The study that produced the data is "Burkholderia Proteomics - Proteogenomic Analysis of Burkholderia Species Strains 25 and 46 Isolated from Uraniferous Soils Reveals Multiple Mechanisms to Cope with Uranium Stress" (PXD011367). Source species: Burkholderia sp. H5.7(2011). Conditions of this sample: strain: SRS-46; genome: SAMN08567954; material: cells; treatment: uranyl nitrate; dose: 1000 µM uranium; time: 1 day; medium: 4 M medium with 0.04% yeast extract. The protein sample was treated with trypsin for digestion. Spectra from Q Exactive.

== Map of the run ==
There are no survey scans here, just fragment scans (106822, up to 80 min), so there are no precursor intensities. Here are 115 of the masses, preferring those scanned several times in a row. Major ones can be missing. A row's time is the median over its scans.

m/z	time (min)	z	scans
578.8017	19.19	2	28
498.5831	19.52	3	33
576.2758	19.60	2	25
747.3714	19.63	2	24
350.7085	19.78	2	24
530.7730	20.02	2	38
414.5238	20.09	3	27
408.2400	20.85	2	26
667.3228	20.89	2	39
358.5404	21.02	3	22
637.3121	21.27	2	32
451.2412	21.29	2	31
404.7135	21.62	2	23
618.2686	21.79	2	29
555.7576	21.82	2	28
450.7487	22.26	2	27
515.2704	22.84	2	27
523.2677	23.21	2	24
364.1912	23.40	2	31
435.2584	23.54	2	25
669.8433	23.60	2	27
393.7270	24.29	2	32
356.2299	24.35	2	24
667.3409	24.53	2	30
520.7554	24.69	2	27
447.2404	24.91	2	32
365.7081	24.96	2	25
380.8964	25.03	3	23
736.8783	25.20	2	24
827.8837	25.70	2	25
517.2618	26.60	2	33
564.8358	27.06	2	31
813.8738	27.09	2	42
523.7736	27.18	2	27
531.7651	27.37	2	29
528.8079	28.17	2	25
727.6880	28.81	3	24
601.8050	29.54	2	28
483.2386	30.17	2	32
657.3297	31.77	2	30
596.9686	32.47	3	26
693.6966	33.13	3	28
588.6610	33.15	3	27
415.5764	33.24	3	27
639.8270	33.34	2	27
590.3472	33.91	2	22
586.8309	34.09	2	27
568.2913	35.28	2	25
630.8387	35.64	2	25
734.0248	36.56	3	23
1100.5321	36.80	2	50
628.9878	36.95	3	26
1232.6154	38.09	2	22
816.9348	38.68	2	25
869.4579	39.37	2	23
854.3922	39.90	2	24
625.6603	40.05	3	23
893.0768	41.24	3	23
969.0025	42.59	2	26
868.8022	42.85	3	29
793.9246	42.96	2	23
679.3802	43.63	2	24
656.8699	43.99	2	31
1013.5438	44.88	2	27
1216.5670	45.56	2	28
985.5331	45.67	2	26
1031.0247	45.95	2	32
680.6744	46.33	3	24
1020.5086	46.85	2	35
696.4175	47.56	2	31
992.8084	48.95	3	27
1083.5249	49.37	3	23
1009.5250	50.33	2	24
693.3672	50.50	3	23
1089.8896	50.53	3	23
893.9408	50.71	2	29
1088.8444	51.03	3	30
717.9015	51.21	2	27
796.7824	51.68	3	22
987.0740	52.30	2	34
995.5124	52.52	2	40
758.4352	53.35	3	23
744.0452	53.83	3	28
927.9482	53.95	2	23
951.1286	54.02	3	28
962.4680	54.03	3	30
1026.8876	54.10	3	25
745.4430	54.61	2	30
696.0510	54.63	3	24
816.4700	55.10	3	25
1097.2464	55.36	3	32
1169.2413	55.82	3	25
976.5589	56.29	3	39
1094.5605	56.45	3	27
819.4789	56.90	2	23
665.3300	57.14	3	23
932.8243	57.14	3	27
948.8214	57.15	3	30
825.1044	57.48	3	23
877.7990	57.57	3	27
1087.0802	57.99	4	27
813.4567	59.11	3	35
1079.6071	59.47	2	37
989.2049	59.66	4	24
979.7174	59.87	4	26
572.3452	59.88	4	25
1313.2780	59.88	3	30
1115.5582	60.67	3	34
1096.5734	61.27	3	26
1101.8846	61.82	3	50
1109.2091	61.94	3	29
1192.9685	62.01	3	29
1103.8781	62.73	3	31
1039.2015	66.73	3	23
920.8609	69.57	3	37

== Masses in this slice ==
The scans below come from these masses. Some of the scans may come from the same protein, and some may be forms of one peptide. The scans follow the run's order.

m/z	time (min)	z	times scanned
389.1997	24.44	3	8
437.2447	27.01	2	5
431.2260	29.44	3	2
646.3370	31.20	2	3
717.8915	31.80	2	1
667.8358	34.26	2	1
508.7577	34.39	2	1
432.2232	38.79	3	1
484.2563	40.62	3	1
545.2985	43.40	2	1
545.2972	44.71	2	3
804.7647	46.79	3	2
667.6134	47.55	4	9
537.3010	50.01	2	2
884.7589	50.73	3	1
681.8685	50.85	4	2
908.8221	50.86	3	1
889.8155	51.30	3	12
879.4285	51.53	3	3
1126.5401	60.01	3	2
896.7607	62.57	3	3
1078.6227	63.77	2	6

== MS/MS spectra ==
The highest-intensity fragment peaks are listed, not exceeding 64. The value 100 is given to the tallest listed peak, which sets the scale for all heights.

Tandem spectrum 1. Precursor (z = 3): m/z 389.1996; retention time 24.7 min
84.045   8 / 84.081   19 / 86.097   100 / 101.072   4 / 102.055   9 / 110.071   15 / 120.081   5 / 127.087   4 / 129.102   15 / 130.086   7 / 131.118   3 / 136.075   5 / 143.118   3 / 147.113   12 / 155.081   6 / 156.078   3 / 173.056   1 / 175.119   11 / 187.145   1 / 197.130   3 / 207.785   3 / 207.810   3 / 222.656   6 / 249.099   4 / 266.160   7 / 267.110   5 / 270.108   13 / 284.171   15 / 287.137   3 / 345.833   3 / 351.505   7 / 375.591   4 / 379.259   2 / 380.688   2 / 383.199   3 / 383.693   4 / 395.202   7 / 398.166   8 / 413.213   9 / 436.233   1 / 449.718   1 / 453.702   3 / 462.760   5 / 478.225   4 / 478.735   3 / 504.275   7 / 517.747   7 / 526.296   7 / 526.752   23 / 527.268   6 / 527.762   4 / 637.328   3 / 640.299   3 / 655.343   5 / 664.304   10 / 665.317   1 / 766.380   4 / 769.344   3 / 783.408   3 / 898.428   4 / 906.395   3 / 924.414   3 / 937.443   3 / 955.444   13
Best candidate: IPGDQEIEHK
ID confidence: 0.99
From: Pyruvate dehydrogenase E1 component (aceE, A0AB74DAP9, Burkholderia ubonensis)
Peak identities:
ion	m/z
imm(E-18)	84.045
imm(K-17)	84.081
imm(L/I)	86.097
imm(Q)	101.072
imm(E)	102.055
imm(H)	110.071
int(PG-28)	127.087
y1-18	129.102
y1-17	130.086
y1	147.113
int(PG)	155.081
int(GD)	173.056
int(EH-18)	249.099
y2-18	266.160
int(EH)	267.110
int(PGD)	270.108
y2	284.171
y9^3+	351.505
b4	383.199
y6-17^2+	383.693
y3-18	395.202
int(PGDQ)	398.166
y3	413.213
y7^2+	449.718
y8^2+	478.225
y9-18^2+	517.747
y4	526.296
y9^2+	526.752
y5-18	637.328
b6	640.299
y5	655.343
y6-17	766.380
y6	783.408
y7	898.428
y8-18	937.443
y8	955.444

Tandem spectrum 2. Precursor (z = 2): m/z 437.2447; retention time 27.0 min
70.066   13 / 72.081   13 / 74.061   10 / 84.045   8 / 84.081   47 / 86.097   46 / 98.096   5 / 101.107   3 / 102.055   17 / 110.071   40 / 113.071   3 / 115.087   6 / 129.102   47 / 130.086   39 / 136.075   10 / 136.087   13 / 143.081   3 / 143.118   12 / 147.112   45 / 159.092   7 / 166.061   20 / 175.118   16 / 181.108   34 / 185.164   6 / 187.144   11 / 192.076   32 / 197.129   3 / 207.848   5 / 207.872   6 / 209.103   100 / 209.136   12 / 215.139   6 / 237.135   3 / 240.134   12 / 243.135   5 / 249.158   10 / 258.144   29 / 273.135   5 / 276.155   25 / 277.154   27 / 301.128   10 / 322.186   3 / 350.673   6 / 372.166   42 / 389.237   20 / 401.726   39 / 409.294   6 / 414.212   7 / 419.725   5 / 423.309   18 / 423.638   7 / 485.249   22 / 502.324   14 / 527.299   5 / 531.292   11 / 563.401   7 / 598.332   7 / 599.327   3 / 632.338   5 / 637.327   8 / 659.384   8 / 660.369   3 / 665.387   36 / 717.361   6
Best candidate: AHYLIEK
ID confidence: 0.99
From: Pyruvate dehydrogenase E1 component (aceE, A0AB74DAP9, Burkholderia ubonensis)
Peak identities:
ion	m/z
imm(E-18)	84.045
imm(K-17)	84.081
imm(L/I)	86.097
imm(K)	101.107
imm(E)	102.055
imm(H)	110.071
y1-18	129.102
y1-17	130.086
imm(Y)	136.075
y1	147.112
a2	181.108
b2	209.103
int(IE-28)	215.139
int(IE)	243.135
int(YL-28)	249.158
y2-18	258.144
int(HY-28)	273.135
y2	276.155
int(YL)	277.154
int(HY)	301.128
b3	372.166
y3	389.237
y6^2+	401.726
int(HYL)	414.212
b4	485.249
y4	502.324
int(HYLI)	527.299
b5	598.332
y5	665.387

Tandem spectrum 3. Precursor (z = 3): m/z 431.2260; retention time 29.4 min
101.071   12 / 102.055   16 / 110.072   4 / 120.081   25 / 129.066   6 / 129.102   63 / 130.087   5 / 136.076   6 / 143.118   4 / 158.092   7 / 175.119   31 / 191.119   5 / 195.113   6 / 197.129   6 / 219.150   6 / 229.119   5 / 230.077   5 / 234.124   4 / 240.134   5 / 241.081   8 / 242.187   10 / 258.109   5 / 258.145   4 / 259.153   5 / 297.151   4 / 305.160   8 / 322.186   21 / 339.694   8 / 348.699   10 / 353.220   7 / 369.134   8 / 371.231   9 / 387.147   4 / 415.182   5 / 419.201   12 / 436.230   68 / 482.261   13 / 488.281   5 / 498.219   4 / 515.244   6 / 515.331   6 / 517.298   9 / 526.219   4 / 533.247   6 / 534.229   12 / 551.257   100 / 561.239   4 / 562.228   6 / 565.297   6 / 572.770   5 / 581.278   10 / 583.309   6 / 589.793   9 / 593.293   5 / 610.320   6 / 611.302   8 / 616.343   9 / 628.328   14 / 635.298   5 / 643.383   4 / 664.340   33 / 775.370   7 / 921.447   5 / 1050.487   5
Best candidate: LKEEQLDNFR
ID confidence: 0.99
From: Pyruvate dehydrogenase E1 component (aceE, A0AB74DAP9, Burkholderia ubonensis)
Peak identities:
ion	m/z
imm(Q)	101.071
imm(E)	102.055
imm(F)	120.081
y1-17	158.092
y1	175.119
int(LD)	229.119
int(DN)	230.077
int(KE-18)	240.134
b2	242.187
int(EQ)	258.109
int(KE)	258.145
y2-17	305.160
y2	322.186
b3-18	353.220
b3	371.231
y3-17	419.201
y3	436.230
b4-18	482.261
int(KEEQ)	515.244
y4-18	533.247
y4-17	534.229
y4	551.257
y9-17^2+	581.278
y9^2+	589.793
b5-18	610.320
b5-17	611.302
b5	628.328
y5	664.340
y6-17	775.370
y7	921.447
y8	1050.487

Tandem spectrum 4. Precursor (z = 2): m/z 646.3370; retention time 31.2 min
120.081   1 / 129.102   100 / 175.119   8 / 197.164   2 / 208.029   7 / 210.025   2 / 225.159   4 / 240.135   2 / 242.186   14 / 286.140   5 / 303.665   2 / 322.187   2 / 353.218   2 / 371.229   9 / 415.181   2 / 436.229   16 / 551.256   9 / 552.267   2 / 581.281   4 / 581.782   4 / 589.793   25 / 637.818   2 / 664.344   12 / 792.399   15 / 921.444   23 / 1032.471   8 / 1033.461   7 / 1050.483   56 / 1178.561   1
The same neutral mass as scan 3, in a different charge state, but 2 min later. Shared peaks include scan 3's y1, y2, y3, y4, y5, y7, y8 and y9^2+.
Best candidate: LKEEQLDNFR
ID confidence: 0.99
From: Pyruvate dehydrogenase E1 component (aceE, A0AB74DAP9, Burkholderia ubonensis)
Peak identities:
ion	m/z
imm(F)	120.081
y1	175.119
b2-17	225.159
b2	242.186
y2	322.187
b3-18	353.218
b3	371.229
y3	436.229
y4	551.256
y9-17^2+	581.281
y9-17^2+ M+1	581.782
y9^2+	589.793
prec-17^2+	637.818
y5	664.344
y6	792.399
y7	921.444
y8-18	1032.471
y8-17	1033.461
y8	1050.483

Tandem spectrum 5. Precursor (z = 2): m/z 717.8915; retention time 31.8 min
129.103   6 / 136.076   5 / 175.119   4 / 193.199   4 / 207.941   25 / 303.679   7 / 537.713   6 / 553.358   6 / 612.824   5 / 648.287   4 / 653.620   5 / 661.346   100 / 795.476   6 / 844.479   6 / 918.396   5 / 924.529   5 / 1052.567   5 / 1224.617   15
Against scan 1, the neutral mass is about 269.19 Da heavier. Moved by the same mass, divided by the ion's charge: scan 1's y2 to 553.358 (y4 here), y4 to 795.476 (y6 here), y5 to 924.529 (y7 here), y8 to 1224.617 (y10 here), y8^2+ to 612.824 (y10^2+ here).
Best candidate: IPGDQEIEHKIR
ID confidence: 0.99
From: Pyruvate dehydrogenase E1 component (aceE, A0AB74DAP9, Burkholderia ubonensis)
Peak identities:
ion	m/z
y1	175.119
y4	553.358
y10^2+	612.824
y11^2+	661.346
y6	795.476
y7	924.529
y8	1052.567
y10	1224.617

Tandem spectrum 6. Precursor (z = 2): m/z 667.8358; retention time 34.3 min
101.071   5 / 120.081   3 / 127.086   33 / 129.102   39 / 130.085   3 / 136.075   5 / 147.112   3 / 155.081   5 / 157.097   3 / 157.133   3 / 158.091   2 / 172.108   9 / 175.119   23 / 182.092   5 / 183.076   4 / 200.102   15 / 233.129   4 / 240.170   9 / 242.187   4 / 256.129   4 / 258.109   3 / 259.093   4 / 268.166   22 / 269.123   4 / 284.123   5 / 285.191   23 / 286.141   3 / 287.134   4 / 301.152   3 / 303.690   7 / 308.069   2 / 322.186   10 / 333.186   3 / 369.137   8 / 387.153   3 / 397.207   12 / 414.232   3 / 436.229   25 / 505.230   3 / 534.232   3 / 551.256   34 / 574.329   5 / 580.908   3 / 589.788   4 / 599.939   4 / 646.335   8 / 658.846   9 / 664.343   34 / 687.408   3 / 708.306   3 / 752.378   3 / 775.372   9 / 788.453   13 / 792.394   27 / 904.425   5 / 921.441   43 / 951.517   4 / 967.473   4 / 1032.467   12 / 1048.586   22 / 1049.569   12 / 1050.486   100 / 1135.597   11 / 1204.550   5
Compared with scan 4, this peptide measures about 43.00 Da heavier. Recurring here: that scan's y1, y2, y3, y4, y5, y6, y7 and y8. Shifted by that mass: that scan's b2 to 285.191, b3 to 414.232.
Best candidate: LK[Carbamyl]EEQLDNFR
ID confidence: 0.70
Competing matches: [Carbamyl]-LKEEQLDNFR (confidence 0.20)
Same sequence; the site is what is uncertain.
From: Pyruvate dehydrogenase E1 component (aceE, A0AB74DAP9, Burkholderia ubonensis)
Peak identities, taking the likeliest candidate:
ion	m/z
imm(Q)	101.071
imm(F)	120.081
y1-17	158.091
y1	175.119
int(EQ)	258.109
int(EE)	259.093
b2-17	268.166
b2	285.191
int(K[Carbamyl]E)	301.152
y2	322.186
int(EEQ-18)	369.137
int(EEQ)	387.153
b3-17	397.207
b3	414.232
y3	436.229
y4-17	534.232
y4	551.256
y5-18	646.335
y5	664.343
y6-17	775.372
y6	792.394
y7	921.441
y8-18	1032.467
y8	1050.486
y9-17	1204.550

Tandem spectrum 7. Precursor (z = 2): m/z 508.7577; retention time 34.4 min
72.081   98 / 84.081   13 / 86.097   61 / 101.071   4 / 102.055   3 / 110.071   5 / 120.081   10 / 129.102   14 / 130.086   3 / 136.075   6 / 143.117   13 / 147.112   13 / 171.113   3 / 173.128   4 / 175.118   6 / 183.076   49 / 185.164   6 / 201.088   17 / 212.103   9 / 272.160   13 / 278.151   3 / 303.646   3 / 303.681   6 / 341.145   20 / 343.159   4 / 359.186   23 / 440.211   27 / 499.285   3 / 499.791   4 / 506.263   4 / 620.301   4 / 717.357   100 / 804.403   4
Best candidate: [Acetyl]-SAVPNEVMK
ID confidence: 0.99
From: Pyruvate dehydrogenase E1 component (aceE, A0AB74DAP9, Burkholderia ubonensis)
Peak identities:
ion	m/z
imm(V)	72.081
imm(K-17)	84.081
a1	102.055
y1-18	129.102
y1-17	130.086
int(AV-28)	143.117
y1	147.112
int(AV)	171.113
b2-18	183.076
b2	201.088
int(PN)	212.103
a3	272.160
y2	278.151
int(PNE)	341.145
int(NEV)	343.159
y6^2+	359.186
int(VPNE)	440.211
y4	506.263
y5	620.301
y6	717.357

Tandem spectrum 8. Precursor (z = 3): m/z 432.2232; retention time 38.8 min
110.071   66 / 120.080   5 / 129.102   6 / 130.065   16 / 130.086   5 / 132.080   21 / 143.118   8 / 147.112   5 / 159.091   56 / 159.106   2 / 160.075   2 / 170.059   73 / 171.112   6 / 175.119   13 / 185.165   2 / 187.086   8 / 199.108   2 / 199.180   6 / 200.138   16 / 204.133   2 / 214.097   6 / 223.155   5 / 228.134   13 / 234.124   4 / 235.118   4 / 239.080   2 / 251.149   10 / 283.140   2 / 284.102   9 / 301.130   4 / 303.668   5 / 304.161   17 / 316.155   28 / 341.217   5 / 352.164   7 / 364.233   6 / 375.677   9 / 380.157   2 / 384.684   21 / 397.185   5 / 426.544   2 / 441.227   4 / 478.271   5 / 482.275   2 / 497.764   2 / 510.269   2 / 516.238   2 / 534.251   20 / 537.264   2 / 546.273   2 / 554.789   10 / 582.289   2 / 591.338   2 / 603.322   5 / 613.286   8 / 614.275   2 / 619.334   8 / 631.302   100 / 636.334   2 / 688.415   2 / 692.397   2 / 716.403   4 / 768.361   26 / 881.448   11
Best candidate: WNLLHPTEER
ID confidence: 0.99
From: a variant or close relative of Pyruvate dehydrogenase E1 component (aceE, A0AB74DAP9, Burkholderia ubonensis)
Peak identities:
ion	m/z
imm(H)	110.071
imm(W)	159.091
int(PT-28)	171.112
y1	175.119
int(PT)	199.108
int(NL-28)	200.138
int(LH-28)	223.155
int(NL)	228.134
int(HP)	235.118
int(LH)	251.149
b2-17	284.102
b2	301.130
y2	304.161
y5^2+	316.155
int(NLL)	341.217
int(LLH)	364.233
y6-18^2+	375.677
y6^2+	384.684
b3-17	397.185
prec-17^3+	426.544
y7^2+	441.227
y8^2+	497.764
b4-17	510.269
y4-18	516.238
y4	534.251
y9-17^2+	546.273
y9^2+	554.789
y5-18	613.286
y5-17	614.275
y5	631.302
y6	768.361
y7	881.448

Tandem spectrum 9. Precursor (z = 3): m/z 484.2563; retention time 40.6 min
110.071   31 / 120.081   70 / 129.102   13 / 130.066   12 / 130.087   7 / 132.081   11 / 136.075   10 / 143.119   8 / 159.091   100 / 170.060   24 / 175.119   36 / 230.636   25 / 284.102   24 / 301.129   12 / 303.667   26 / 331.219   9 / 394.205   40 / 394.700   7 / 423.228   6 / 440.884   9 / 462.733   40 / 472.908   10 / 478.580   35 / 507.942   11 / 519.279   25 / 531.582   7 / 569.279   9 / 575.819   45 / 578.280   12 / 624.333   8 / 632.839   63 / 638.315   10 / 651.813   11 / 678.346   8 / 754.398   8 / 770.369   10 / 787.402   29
Against scan 8, this peptide measures about 156.10 Da heavier. Recurring here: scan 8's b2 and y1. Shifted by that mass, divided by the ion's charge: scan 8's y5 to 787.402 (y6 here), y5^2+ to 394.205 (y6^2+ here), y6^2+ to 462.733 (y7^2+ here), y7^2+ to 519.279 (y8^2+ here), y8^2+ to 575.819 (y9^2+ here).
Best candidate: WNLLHPTEERR
ID confidence: 0.99
From: a variant or close relative of Pyruvate dehydrogenase E1 component (aceE, A0AB74DAP9, Burkholderia ubonensis)
Peak identities:
ion	m/z
imm(H)	110.071
imm(W)	159.091
y1	175.119
y3^2+	230.636
b2-17	284.102
b2	301.129
y2	331.219
y6^2+	394.205
y7^2+	462.733
prec-17^3+	478.580
y8^2+	519.279
y9^2+	575.819
y10-17^2+	624.333
y10^2+	632.839
y6	787.402

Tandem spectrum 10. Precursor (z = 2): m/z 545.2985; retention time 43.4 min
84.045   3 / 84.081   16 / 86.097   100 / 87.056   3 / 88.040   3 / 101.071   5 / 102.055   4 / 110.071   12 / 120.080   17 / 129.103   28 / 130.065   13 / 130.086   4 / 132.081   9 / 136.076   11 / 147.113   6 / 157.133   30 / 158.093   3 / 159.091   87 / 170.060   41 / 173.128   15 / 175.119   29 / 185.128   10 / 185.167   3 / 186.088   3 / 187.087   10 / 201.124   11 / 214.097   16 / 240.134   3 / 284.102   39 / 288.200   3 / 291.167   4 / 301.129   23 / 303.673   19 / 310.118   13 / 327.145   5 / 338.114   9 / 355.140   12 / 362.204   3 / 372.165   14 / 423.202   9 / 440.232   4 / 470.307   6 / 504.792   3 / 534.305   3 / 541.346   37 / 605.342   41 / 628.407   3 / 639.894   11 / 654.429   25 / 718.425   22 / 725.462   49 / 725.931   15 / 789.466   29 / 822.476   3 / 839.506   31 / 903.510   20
Best candidate: WNALAM[Oxidation]VLR
ID confidence: 0.99
From: Pyruvate dehydrogenase E1 component (aceE, A0AB74DAP9, Burkholderia ubonensis)
Peak identities:
ion	m/z
imm(L/I)	86.097
imm(N)	87.056
int(AL-28)	157.133
y1-17	158.093
imm(W)	159.091
y1	175.119
int(AL)	185.128
int(NA)	186.088
b2-17	284.102
y2	288.200
b2	301.129
b3-17	355.140
b3	372.165
y4-64	470.307
y4	534.305
y5-64	541.346
y5	605.342
y6-64	654.429
y6	718.425
y7-64	725.462
y7	789.466
y8-64	839.506
y8	903.510

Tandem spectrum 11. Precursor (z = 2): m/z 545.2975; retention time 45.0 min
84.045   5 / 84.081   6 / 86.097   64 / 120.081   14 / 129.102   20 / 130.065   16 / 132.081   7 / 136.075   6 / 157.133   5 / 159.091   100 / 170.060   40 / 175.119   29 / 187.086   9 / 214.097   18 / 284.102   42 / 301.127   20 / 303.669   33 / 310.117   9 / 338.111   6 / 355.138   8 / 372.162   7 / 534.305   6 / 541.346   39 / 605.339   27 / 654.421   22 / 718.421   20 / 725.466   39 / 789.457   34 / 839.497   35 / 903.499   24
Same precursor as scan 10, but 2 min later. Recurring here: that scan's b2, b3, y1, y4, y5, y6, y7 and y8.
Best candidate: WNALAM[Oxidation]VLR
ID confidence: 0.99
From: Pyruvate dehydrogenase E1 component (aceE, A0AB74DAP9, Burkholderia ubonensis)
Peak identities:
ion	m/z
imm(L/I)	86.097
imm(W)	159.091
y1	175.119
b2-17	284.102
b2	301.127
b3-17	355.138
b3	372.162
y4	534.305
y5	605.339
y6-64	654.421
y6	718.421
y7	789.457
y8-64	839.497
y8	903.499

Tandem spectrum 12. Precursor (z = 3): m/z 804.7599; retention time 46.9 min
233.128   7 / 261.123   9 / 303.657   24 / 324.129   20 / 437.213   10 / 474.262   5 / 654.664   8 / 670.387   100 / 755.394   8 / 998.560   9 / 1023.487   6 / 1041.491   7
Best candidate: GEHLPFSATTPYINTIPVGAQAK
ID confidence: 0.90
From: Pyruvate dehydrogenase E1 component (aceE, A0AB74DAP9, Burkholderia ubonensis)
Peak identities:
ion	m/z
int(PY-28)	233.128
int(PY)	261.123
b3	324.129
b4	437.213
y5	474.262
y7	670.387
y10	998.560
b10-18	1023.487
b10	1041.491

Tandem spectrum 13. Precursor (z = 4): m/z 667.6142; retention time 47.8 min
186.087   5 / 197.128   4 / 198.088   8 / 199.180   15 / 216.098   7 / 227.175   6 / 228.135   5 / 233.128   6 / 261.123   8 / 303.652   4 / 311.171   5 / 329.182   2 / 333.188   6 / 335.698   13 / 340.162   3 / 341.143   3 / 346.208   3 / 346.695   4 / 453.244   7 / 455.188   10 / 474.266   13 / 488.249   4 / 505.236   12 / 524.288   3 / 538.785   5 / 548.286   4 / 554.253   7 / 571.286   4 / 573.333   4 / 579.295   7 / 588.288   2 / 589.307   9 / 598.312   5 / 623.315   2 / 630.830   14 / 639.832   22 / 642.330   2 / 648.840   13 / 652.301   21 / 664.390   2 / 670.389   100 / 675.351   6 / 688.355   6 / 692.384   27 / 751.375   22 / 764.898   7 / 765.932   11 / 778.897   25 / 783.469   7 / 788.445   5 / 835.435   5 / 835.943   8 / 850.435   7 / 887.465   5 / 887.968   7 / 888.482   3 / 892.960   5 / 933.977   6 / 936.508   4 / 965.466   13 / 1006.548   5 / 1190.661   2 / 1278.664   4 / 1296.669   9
Relative to scan 12, this peptide measures about 255.17 Da heavier. The peaks in common include scan 12's y5 and y7. Moved by the same mass: scan 12's b3 to 579.295 (b5 here), b4 to 692.384 (b6 here), b10 to 1296.669 (b12 here).
Best candidate: VRGEHLPFSATTPYINTIPVGAQAK
ID confidence: 0.99
From: Pyruvate dehydrogenase E1 component (aceE, A0AB74DAP9, Burkholderia ubonensis)
Peak identities:
ion	m/z
int(PV)	197.128
int(NT-18)	198.088
int(NT)	216.098
int(IN)	228.135
int(PY-28)	233.128
int(PY)	261.123
y3-17	329.182
y7^2+	335.698
y3	346.208
b6^2+	346.695
int(PVGAQ)	453.244
y5	474.266
int(PYIN)	488.249
b10-18^2+	538.785
y6	573.333
b5	579.295
b11-18^2+	589.307
b11^2+	598.312
b12-18^2+	639.832
b12^2+	648.840
a6	664.390
y7	670.389
b6-17	675.351
b13-18^2+	688.355
b6	692.384
b14^2+	778.897
y8	783.469
b15^2+	835.435
b15^2+ M+1	835.943
b17-18^2+	933.977
b8	936.508
b12-18	1278.664
b12	1296.669

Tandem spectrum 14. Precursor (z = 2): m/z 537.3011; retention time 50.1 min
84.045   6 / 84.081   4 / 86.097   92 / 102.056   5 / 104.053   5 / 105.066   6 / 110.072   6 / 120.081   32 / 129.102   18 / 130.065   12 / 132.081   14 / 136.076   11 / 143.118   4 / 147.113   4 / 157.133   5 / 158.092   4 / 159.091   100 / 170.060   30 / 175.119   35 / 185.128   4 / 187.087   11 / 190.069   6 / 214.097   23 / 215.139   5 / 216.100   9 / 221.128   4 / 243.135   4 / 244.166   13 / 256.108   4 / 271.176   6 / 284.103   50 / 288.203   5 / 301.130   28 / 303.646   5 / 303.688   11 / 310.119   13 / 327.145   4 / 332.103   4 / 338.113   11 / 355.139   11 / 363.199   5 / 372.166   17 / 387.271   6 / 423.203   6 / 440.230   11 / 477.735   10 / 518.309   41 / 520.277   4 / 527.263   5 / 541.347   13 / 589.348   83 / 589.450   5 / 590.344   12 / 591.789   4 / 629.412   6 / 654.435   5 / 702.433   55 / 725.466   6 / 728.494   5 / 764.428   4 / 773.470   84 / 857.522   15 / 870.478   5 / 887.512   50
Relative to scan 11, the neutral mass is about 15.99 Da lighter. Recurring here: scan 11's b2, b3 and y1. Moved by the same mass: scan 11's y4 to 518.309, y5 to 589.348, y6 to 702.433, y7 to 773.470, y8 to 887.512.
Best candidate: WNALAMVLR
ID confidence: 0.99
From: Pyruvate dehydrogenase E1 component (aceE, A0AB74DAP9, Burkholderia ubonensis)
Peak identities:
ion	m/z
imm(L/I)	86.097
imm(M)	104.053
int(AL-28)	157.133
y1-17	158.092
imm(W)	159.091
y1	175.119
int(AL)	185.128
y2-17	271.176
b2-17	284.103
y2	288.203
b2	301.130
b3-17	355.139
b3	372.166
y3	387.271
y4	518.309
y5	589.348
y6	702.433
y7	773.470
y8-17	870.478
y8	887.512

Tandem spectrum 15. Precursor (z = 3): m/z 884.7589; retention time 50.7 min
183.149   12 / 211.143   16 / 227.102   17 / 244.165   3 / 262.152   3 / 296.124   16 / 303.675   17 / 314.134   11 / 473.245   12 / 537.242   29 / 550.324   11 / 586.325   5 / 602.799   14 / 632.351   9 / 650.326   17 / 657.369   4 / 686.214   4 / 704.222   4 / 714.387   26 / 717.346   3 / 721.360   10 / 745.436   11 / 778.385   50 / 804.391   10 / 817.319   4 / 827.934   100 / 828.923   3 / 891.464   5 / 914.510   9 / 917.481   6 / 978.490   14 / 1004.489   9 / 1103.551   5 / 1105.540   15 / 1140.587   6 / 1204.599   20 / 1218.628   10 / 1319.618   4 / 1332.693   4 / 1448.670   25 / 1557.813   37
Best candidate: KVWAFLGDGETDEPESLGAIGM[Oxidation]ASR
ID confidence: 0.99
From: Pyruvate dehydrogenase E1 component (aceE, A0AB74DAP9, Burkholderia ubonensis)
Peak identities:
ion	m/z
b2-17	211.143
int(EP)	227.102
y2	262.152
int(PES-18)	296.124
int(PES)	314.134
y5-64	473.245
y5	537.242
y6-64	586.325
b11^2+	602.799
b5	632.351
y6	650.326
y8-64	714.387
y7	721.360
b6	745.436
y8	778.385
y9	891.464
b8	917.481
y10	978.490
b10	1103.551
y12-64	1140.587
b11	1204.599
b12	1319.618
b13	1448.670
Probably co-isolated: IPPEILTSLSGIDEAGR/2 at m/z 884.48, with b5 550.324, y7 717.346, y10 1004.489, y11 1105.540, y12 1218.628

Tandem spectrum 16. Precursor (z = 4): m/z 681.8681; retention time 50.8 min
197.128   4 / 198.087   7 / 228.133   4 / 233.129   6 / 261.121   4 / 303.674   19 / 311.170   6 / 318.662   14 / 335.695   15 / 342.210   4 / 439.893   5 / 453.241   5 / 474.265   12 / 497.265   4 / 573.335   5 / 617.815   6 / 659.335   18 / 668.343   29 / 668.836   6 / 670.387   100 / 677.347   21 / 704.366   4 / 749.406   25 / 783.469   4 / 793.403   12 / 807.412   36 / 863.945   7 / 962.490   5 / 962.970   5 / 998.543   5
Best candidate: VRGEH[Carbamidomethyl]LPFSATTPYINTIPVGAQAK
ID confidence: 0.20
Competing matches: VRGE[Carbamidomethyl]HLPFSATTPYINTIPVGAQAK (confidence 0.10); [Carbamidomethyl]-VRGEHLPFSATTPYINTIPVGAQAK (confidence 0.05)
Same sequence; the site is what is uncertain.
From: Pyruvate dehydrogenase E1 component (aceE, A0AB74DAP9, Burkholderia ubonensis), if the peptide is right
Peak identities, taking the likeliest candidate:
ion	m/z
int(PV)	197.128
int(IN)	228.133
int(PY-28)	233.129
int(PY)	261.121
b5^2+	318.662
y7^2+	335.695
int(PVGAQ)	453.241
y5	474.265
b8^2+	497.265
y6	573.335
b11-18^2+	617.815
b12-18^2+	668.343
b12-17^2+	668.836
y7	670.387
b12^2+	677.347
b6	749.406
y8	783.469
b14^2+	807.412
b15^2+	863.945
b17-18^2+	962.490
b17-17^2+	962.970

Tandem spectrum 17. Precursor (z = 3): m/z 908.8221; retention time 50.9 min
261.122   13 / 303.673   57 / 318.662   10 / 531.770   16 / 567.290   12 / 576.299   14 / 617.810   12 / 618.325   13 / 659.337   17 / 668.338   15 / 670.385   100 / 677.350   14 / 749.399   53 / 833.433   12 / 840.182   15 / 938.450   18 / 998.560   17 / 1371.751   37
Best candidate: VRGEH[Carbamidomethyl]LPFSATTPYINTIPVGAQAK
ID confidence: 0.15
Competing matches: [Carbamidomethyl]-VRGEHLPFSATTPYINTIPVGAQAK (confidence 0.10); VRGE[Carbamidomethyl]HLPFSATTPYINTIPVGAQAK (confidence 0.10)
Same sequence; the site is what is uncertain.
From: Pyruvate dehydrogenase E1 component (aceE, A0AB74DAP9, Burkholderia ubonensis), if the peptide is right
Peak identities, taking the likeliest candidate:
ion	m/z
int(PY)	261.122
b5^2+	318.662
b9-18^2+	531.770
b10-18^2+	567.290
b10^2+	576.299
b11-18^2+	617.810
b12-18^2+	668.338
y7	670.385
b12^2+	677.350
b6	749.399
y10	998.560
y13	1371.751

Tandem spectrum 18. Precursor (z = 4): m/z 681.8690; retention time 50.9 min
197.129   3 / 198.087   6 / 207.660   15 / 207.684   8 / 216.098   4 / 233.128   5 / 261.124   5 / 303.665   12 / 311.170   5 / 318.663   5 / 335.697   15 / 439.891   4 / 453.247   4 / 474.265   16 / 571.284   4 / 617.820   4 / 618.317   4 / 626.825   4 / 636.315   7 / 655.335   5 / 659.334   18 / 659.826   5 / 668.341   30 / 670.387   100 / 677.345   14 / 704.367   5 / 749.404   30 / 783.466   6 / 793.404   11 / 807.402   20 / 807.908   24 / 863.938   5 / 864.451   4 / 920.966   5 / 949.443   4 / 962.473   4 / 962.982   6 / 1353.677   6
Best candidate: VRGEH[Carbamidomethyl]LPFSATTPYINTIPVGAQAK
ID confidence: 0.20
Competing matches: [Carbamidomethyl]-VRGEHLPFSATTPYINTIPVGAQAK (confidence 0.10); VRGE[Carbamidomethyl]HLPFSATTPYINTIPVGAQAK (confidence 0.10)
Same sequence; the site is what is uncertain.
From: Pyruvate dehydrogenase E1 component (aceE, A0AB74DAP9, Burkholderia ubonensis), if the peptide is right
Peak identities, taking the likeliest candidate:
ion	m/z
int(PV)	197.129
int(NT-18)	198.087
int(NT)	216.098
int(PY-28)	233.128
int(PY)	261.124
b5^2+	318.663
y7^2+	335.697
int(PVGAQ)	453.247
y5	474.265
b11-18^2+	617.820
b5-18	618.317
b11^2+	626.825
b5	636.315
b12-18^2+	668.341
y7	670.387
b12^2+	677.345
b6	749.404
y8	783.466
b14^2+	807.402
b14^2+ M+1	807.908
b15^2+	863.938
b16^2+	920.966
b17-18^2+	962.473
b17-17^2+	962.982
b12	1353.677

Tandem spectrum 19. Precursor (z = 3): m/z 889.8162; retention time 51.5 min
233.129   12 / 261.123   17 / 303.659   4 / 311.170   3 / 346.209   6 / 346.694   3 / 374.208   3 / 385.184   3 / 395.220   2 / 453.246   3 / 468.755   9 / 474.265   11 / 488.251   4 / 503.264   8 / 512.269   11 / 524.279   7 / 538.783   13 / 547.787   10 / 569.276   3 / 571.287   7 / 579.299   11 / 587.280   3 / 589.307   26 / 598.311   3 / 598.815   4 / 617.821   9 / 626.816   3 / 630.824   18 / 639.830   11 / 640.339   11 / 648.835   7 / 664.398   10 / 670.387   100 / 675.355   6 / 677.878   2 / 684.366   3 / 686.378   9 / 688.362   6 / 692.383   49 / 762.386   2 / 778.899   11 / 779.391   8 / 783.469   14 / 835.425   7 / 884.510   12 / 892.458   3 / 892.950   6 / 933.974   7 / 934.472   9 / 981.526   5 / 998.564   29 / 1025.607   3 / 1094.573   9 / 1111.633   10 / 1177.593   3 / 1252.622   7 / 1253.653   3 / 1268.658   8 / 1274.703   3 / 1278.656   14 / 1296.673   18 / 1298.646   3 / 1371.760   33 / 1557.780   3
The same neutral mass as scan 13, in a different charge state, but 4 min later. Shared peaks include that scan's b12, b12^2+, b14^2+, b15^2+, y3, y5, y7 and y8.
Best candidate: VRGEHLPFSATTPYINTIPVGAQAK
ID confidence: 0.99
From: Pyruvate dehydrogenase E1 component (aceE, A0AB74DAP9, Burkholderia ubonensis)
Peak identities:
ion	m/z
int(PY-28)	233.129
int(PY)	261.123
y3	346.209
b6^2+	346.694
int(PYI)	374.208
b7^2+	395.220
int(PVGAQ)	453.246
b8^2+	468.755
y5	474.265
int(PYIN)	488.251
b9-18^2+	503.264
b9^2+	512.269
int(PVGAQA)	524.279
b10-18^2+	538.783
b10^2+	547.787
b5	579.299
b11-18^2+	589.307
b11^2+	598.311
b11^2+ M+1	598.815
b12-18^2+	639.830
b12^2+	648.835
y7	670.387
b6-17	675.355
y13-17^2+	677.878
y13^2+	686.378
b13-18^2+	688.362
b6	692.383
b14^2+	778.899
y8	783.469
b15^2+	835.425
y9	884.510
b16^2+	892.458
b17-18^2+	933.974
b17-17^2+	934.472
y10-17	981.526
y10	998.564
b10	1094.573
y11	1111.633
b11-18	1177.593
y12	1274.703
b12-18	1278.656
b12	1296.673
y13	1371.760

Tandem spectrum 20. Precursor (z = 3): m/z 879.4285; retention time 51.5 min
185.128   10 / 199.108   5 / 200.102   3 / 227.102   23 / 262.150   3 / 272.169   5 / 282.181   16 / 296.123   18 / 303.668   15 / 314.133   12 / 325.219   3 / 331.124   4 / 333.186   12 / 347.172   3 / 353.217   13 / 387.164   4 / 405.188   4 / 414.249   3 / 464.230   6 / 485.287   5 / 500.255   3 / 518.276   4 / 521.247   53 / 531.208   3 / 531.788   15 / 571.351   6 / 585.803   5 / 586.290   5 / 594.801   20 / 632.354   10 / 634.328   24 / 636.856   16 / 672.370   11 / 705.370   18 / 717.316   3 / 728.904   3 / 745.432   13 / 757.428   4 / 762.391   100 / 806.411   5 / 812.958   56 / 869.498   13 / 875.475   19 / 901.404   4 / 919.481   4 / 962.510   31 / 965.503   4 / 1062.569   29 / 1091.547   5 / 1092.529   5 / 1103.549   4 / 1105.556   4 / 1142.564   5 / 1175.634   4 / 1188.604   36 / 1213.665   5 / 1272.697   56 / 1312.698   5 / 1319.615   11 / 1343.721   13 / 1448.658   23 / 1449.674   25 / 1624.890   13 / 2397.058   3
Against scan 15, this peptide measures about 15.99 Da lighter. Shared peaks include scan 15's b5, b6, b10, b12, b13 and y2. Shifted by that mass: scan 15's y5 to 521.247, y6 to 634.328, y7 to 705.370, y8 to 762.391, y9 to 875.475.
Best candidate: KVWAFLGDGETDEPESLGAIGMASR
ID confidence: 0.99
From: Pyruvate dehydrogenase E1 component (aceE, A0AB74DAP9, Burkholderia ubonensis)
Peak identities:
ion	m/z
int(EP-28)	199.108
int(EP)	227.102
y2	262.150
int(PES-18)	296.123
int(PES)	314.133
y3	333.186
int(WAF)	405.188
b3	414.249
y4	464.230
b4	485.287
int(WAFL)	518.276
y5	521.247
y12-18^2+	585.803
y12-17^2+	586.290
y12^2+	594.801
b5	632.354
y6	634.328
y7	705.370
b6	745.432
y8	762.391
y9	875.475
y10	962.510
y11	1091.547
b10	1103.549
y12	1188.604
b12	1319.615
b13	1448.658
b13 M+1	1449.674
Probably co-isolated: ALSAGDAEWLPALAPLPAHADTVVPR/3 at m/z 880.14, with b2 185.128, y2 272.169, y5 571.351, b9 901.404, y10 1062.569, y12 1272.697

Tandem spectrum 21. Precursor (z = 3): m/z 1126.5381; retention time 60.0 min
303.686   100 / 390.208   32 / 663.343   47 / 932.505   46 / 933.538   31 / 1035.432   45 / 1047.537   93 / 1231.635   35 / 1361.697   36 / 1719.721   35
Best candidate: YVAAERDDDPQETVEWLEALDGVISSVGTGR
ID confidence: 0.60
From: Pyruvate dehydrogenase E1 component (aceE, A0AB74DAP9, Burkholderia ubonensis), if the peptide is right
Peak identities:
ion	m/z
y4	390.208
y7	663.343
y10	932.505
b9	1035.432
y11	1047.537

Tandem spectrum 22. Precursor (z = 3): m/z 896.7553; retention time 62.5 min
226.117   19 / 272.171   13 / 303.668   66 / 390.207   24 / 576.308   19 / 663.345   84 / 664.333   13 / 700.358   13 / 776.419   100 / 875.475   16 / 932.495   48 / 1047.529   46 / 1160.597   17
Best candidate: DDDPQETVEWLEALDGVISSVGTGR
ID confidence: 0.60
From: Pyruvate dehydrogenase E1 component (aceE, A0AB74DAP9, Burkholderia ubonensis), if the peptide is right
Peak identities:
ion	m/z
int(PQ)	226.117
y4	390.207
y6	576.308
y7	663.345
y8	776.419
y9	875.475
y10	932.495
y11	1047.529

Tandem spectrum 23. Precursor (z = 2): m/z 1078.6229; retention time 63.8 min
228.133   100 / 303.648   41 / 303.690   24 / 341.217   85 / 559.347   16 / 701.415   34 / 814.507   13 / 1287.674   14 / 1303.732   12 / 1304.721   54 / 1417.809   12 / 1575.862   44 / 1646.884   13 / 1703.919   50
Best candidate: VQLLGAGTIFNEVIAAADLLK
ID confidence: 0.90
From: a variant or close relative of Pyruvate dehydrogenase E1 component (aceE, A0AB74DAP9, Burkholderia ubonensis)
Peak identities:
ion	m/z
b2	228.133
b3	341.217
y5	559.347
y7	701.415
y8	814.507
y12	1303.732

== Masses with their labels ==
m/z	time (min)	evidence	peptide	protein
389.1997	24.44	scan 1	IPGDQEIEHK	aceE
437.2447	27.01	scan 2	AHYLIEK	aceE
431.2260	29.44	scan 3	LKEEQLDNFR	aceE
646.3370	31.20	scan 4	LKEEQLDNFR	aceE
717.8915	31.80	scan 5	IPGDQEIEHKIR	aceE
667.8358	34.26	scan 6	LK[Carbamyl]EEQLDNFR (site uncertain)	aceE
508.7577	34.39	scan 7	[Acetyl]-SAVPNEVMK	aceE
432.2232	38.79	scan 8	WNLLHPTEER	a variant or close relative of aceE
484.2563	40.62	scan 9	WNLLHPTEERR	a variant or close relative of aceE
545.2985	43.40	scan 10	WNALAM[Oxidation]VLR	aceE
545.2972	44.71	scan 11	WNALAM[Oxidation]VLR	aceE
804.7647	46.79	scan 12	GEHLPFSATTPYINTIPVGAQAK	aceE
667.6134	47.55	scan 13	VRGEHLPFSATTPYINTIPVGAQAK	aceE
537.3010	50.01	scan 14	WNALAMVLR	aceE
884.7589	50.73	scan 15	KVWAFLGDGETDEPESLGAIGM[Oxidation]ASR	aceE
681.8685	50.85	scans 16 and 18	VRGEH[Carbamidomethyl]LPFSATTPYINTIPVGAQAK (only a guess)	aceE, if the peptide is right
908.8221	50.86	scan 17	VRGEH[Carbamidomethyl]LPFSATTPYINTIPVGAQAK (only a guess)	aceE, if the peptide is right
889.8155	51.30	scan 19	VRGEHLPFSATTPYINTIPVGAQAK	aceE
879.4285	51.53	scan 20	KVWAFLGDGETDEPESLGAIGMASR	aceE
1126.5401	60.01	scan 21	YVAAERDDDPQETVEWLEALDGVISSVGTGR (uncertain)	aceE, if the peptide is right
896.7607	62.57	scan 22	DDDPQETVEWLEALDGVISSVGTGR (uncertain)	aceE, if the peptide is right
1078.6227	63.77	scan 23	VQLLGAGTIFNEVIAAADLLK	a variant or close relative of aceE

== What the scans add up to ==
- Scans 1, 2, 3, 4, 5, 6, 7, 8, 9, 10, 11, 12, 13, 14, 15, 19, 20 and 23: 12 peptides of Pyruvate dehydrogenase E1 component (aceE, A0AB74DAP9, Burkholderia ubonensis) or of its close relatives. Scans 16, 17, 18, 21 and 22 may belong here too.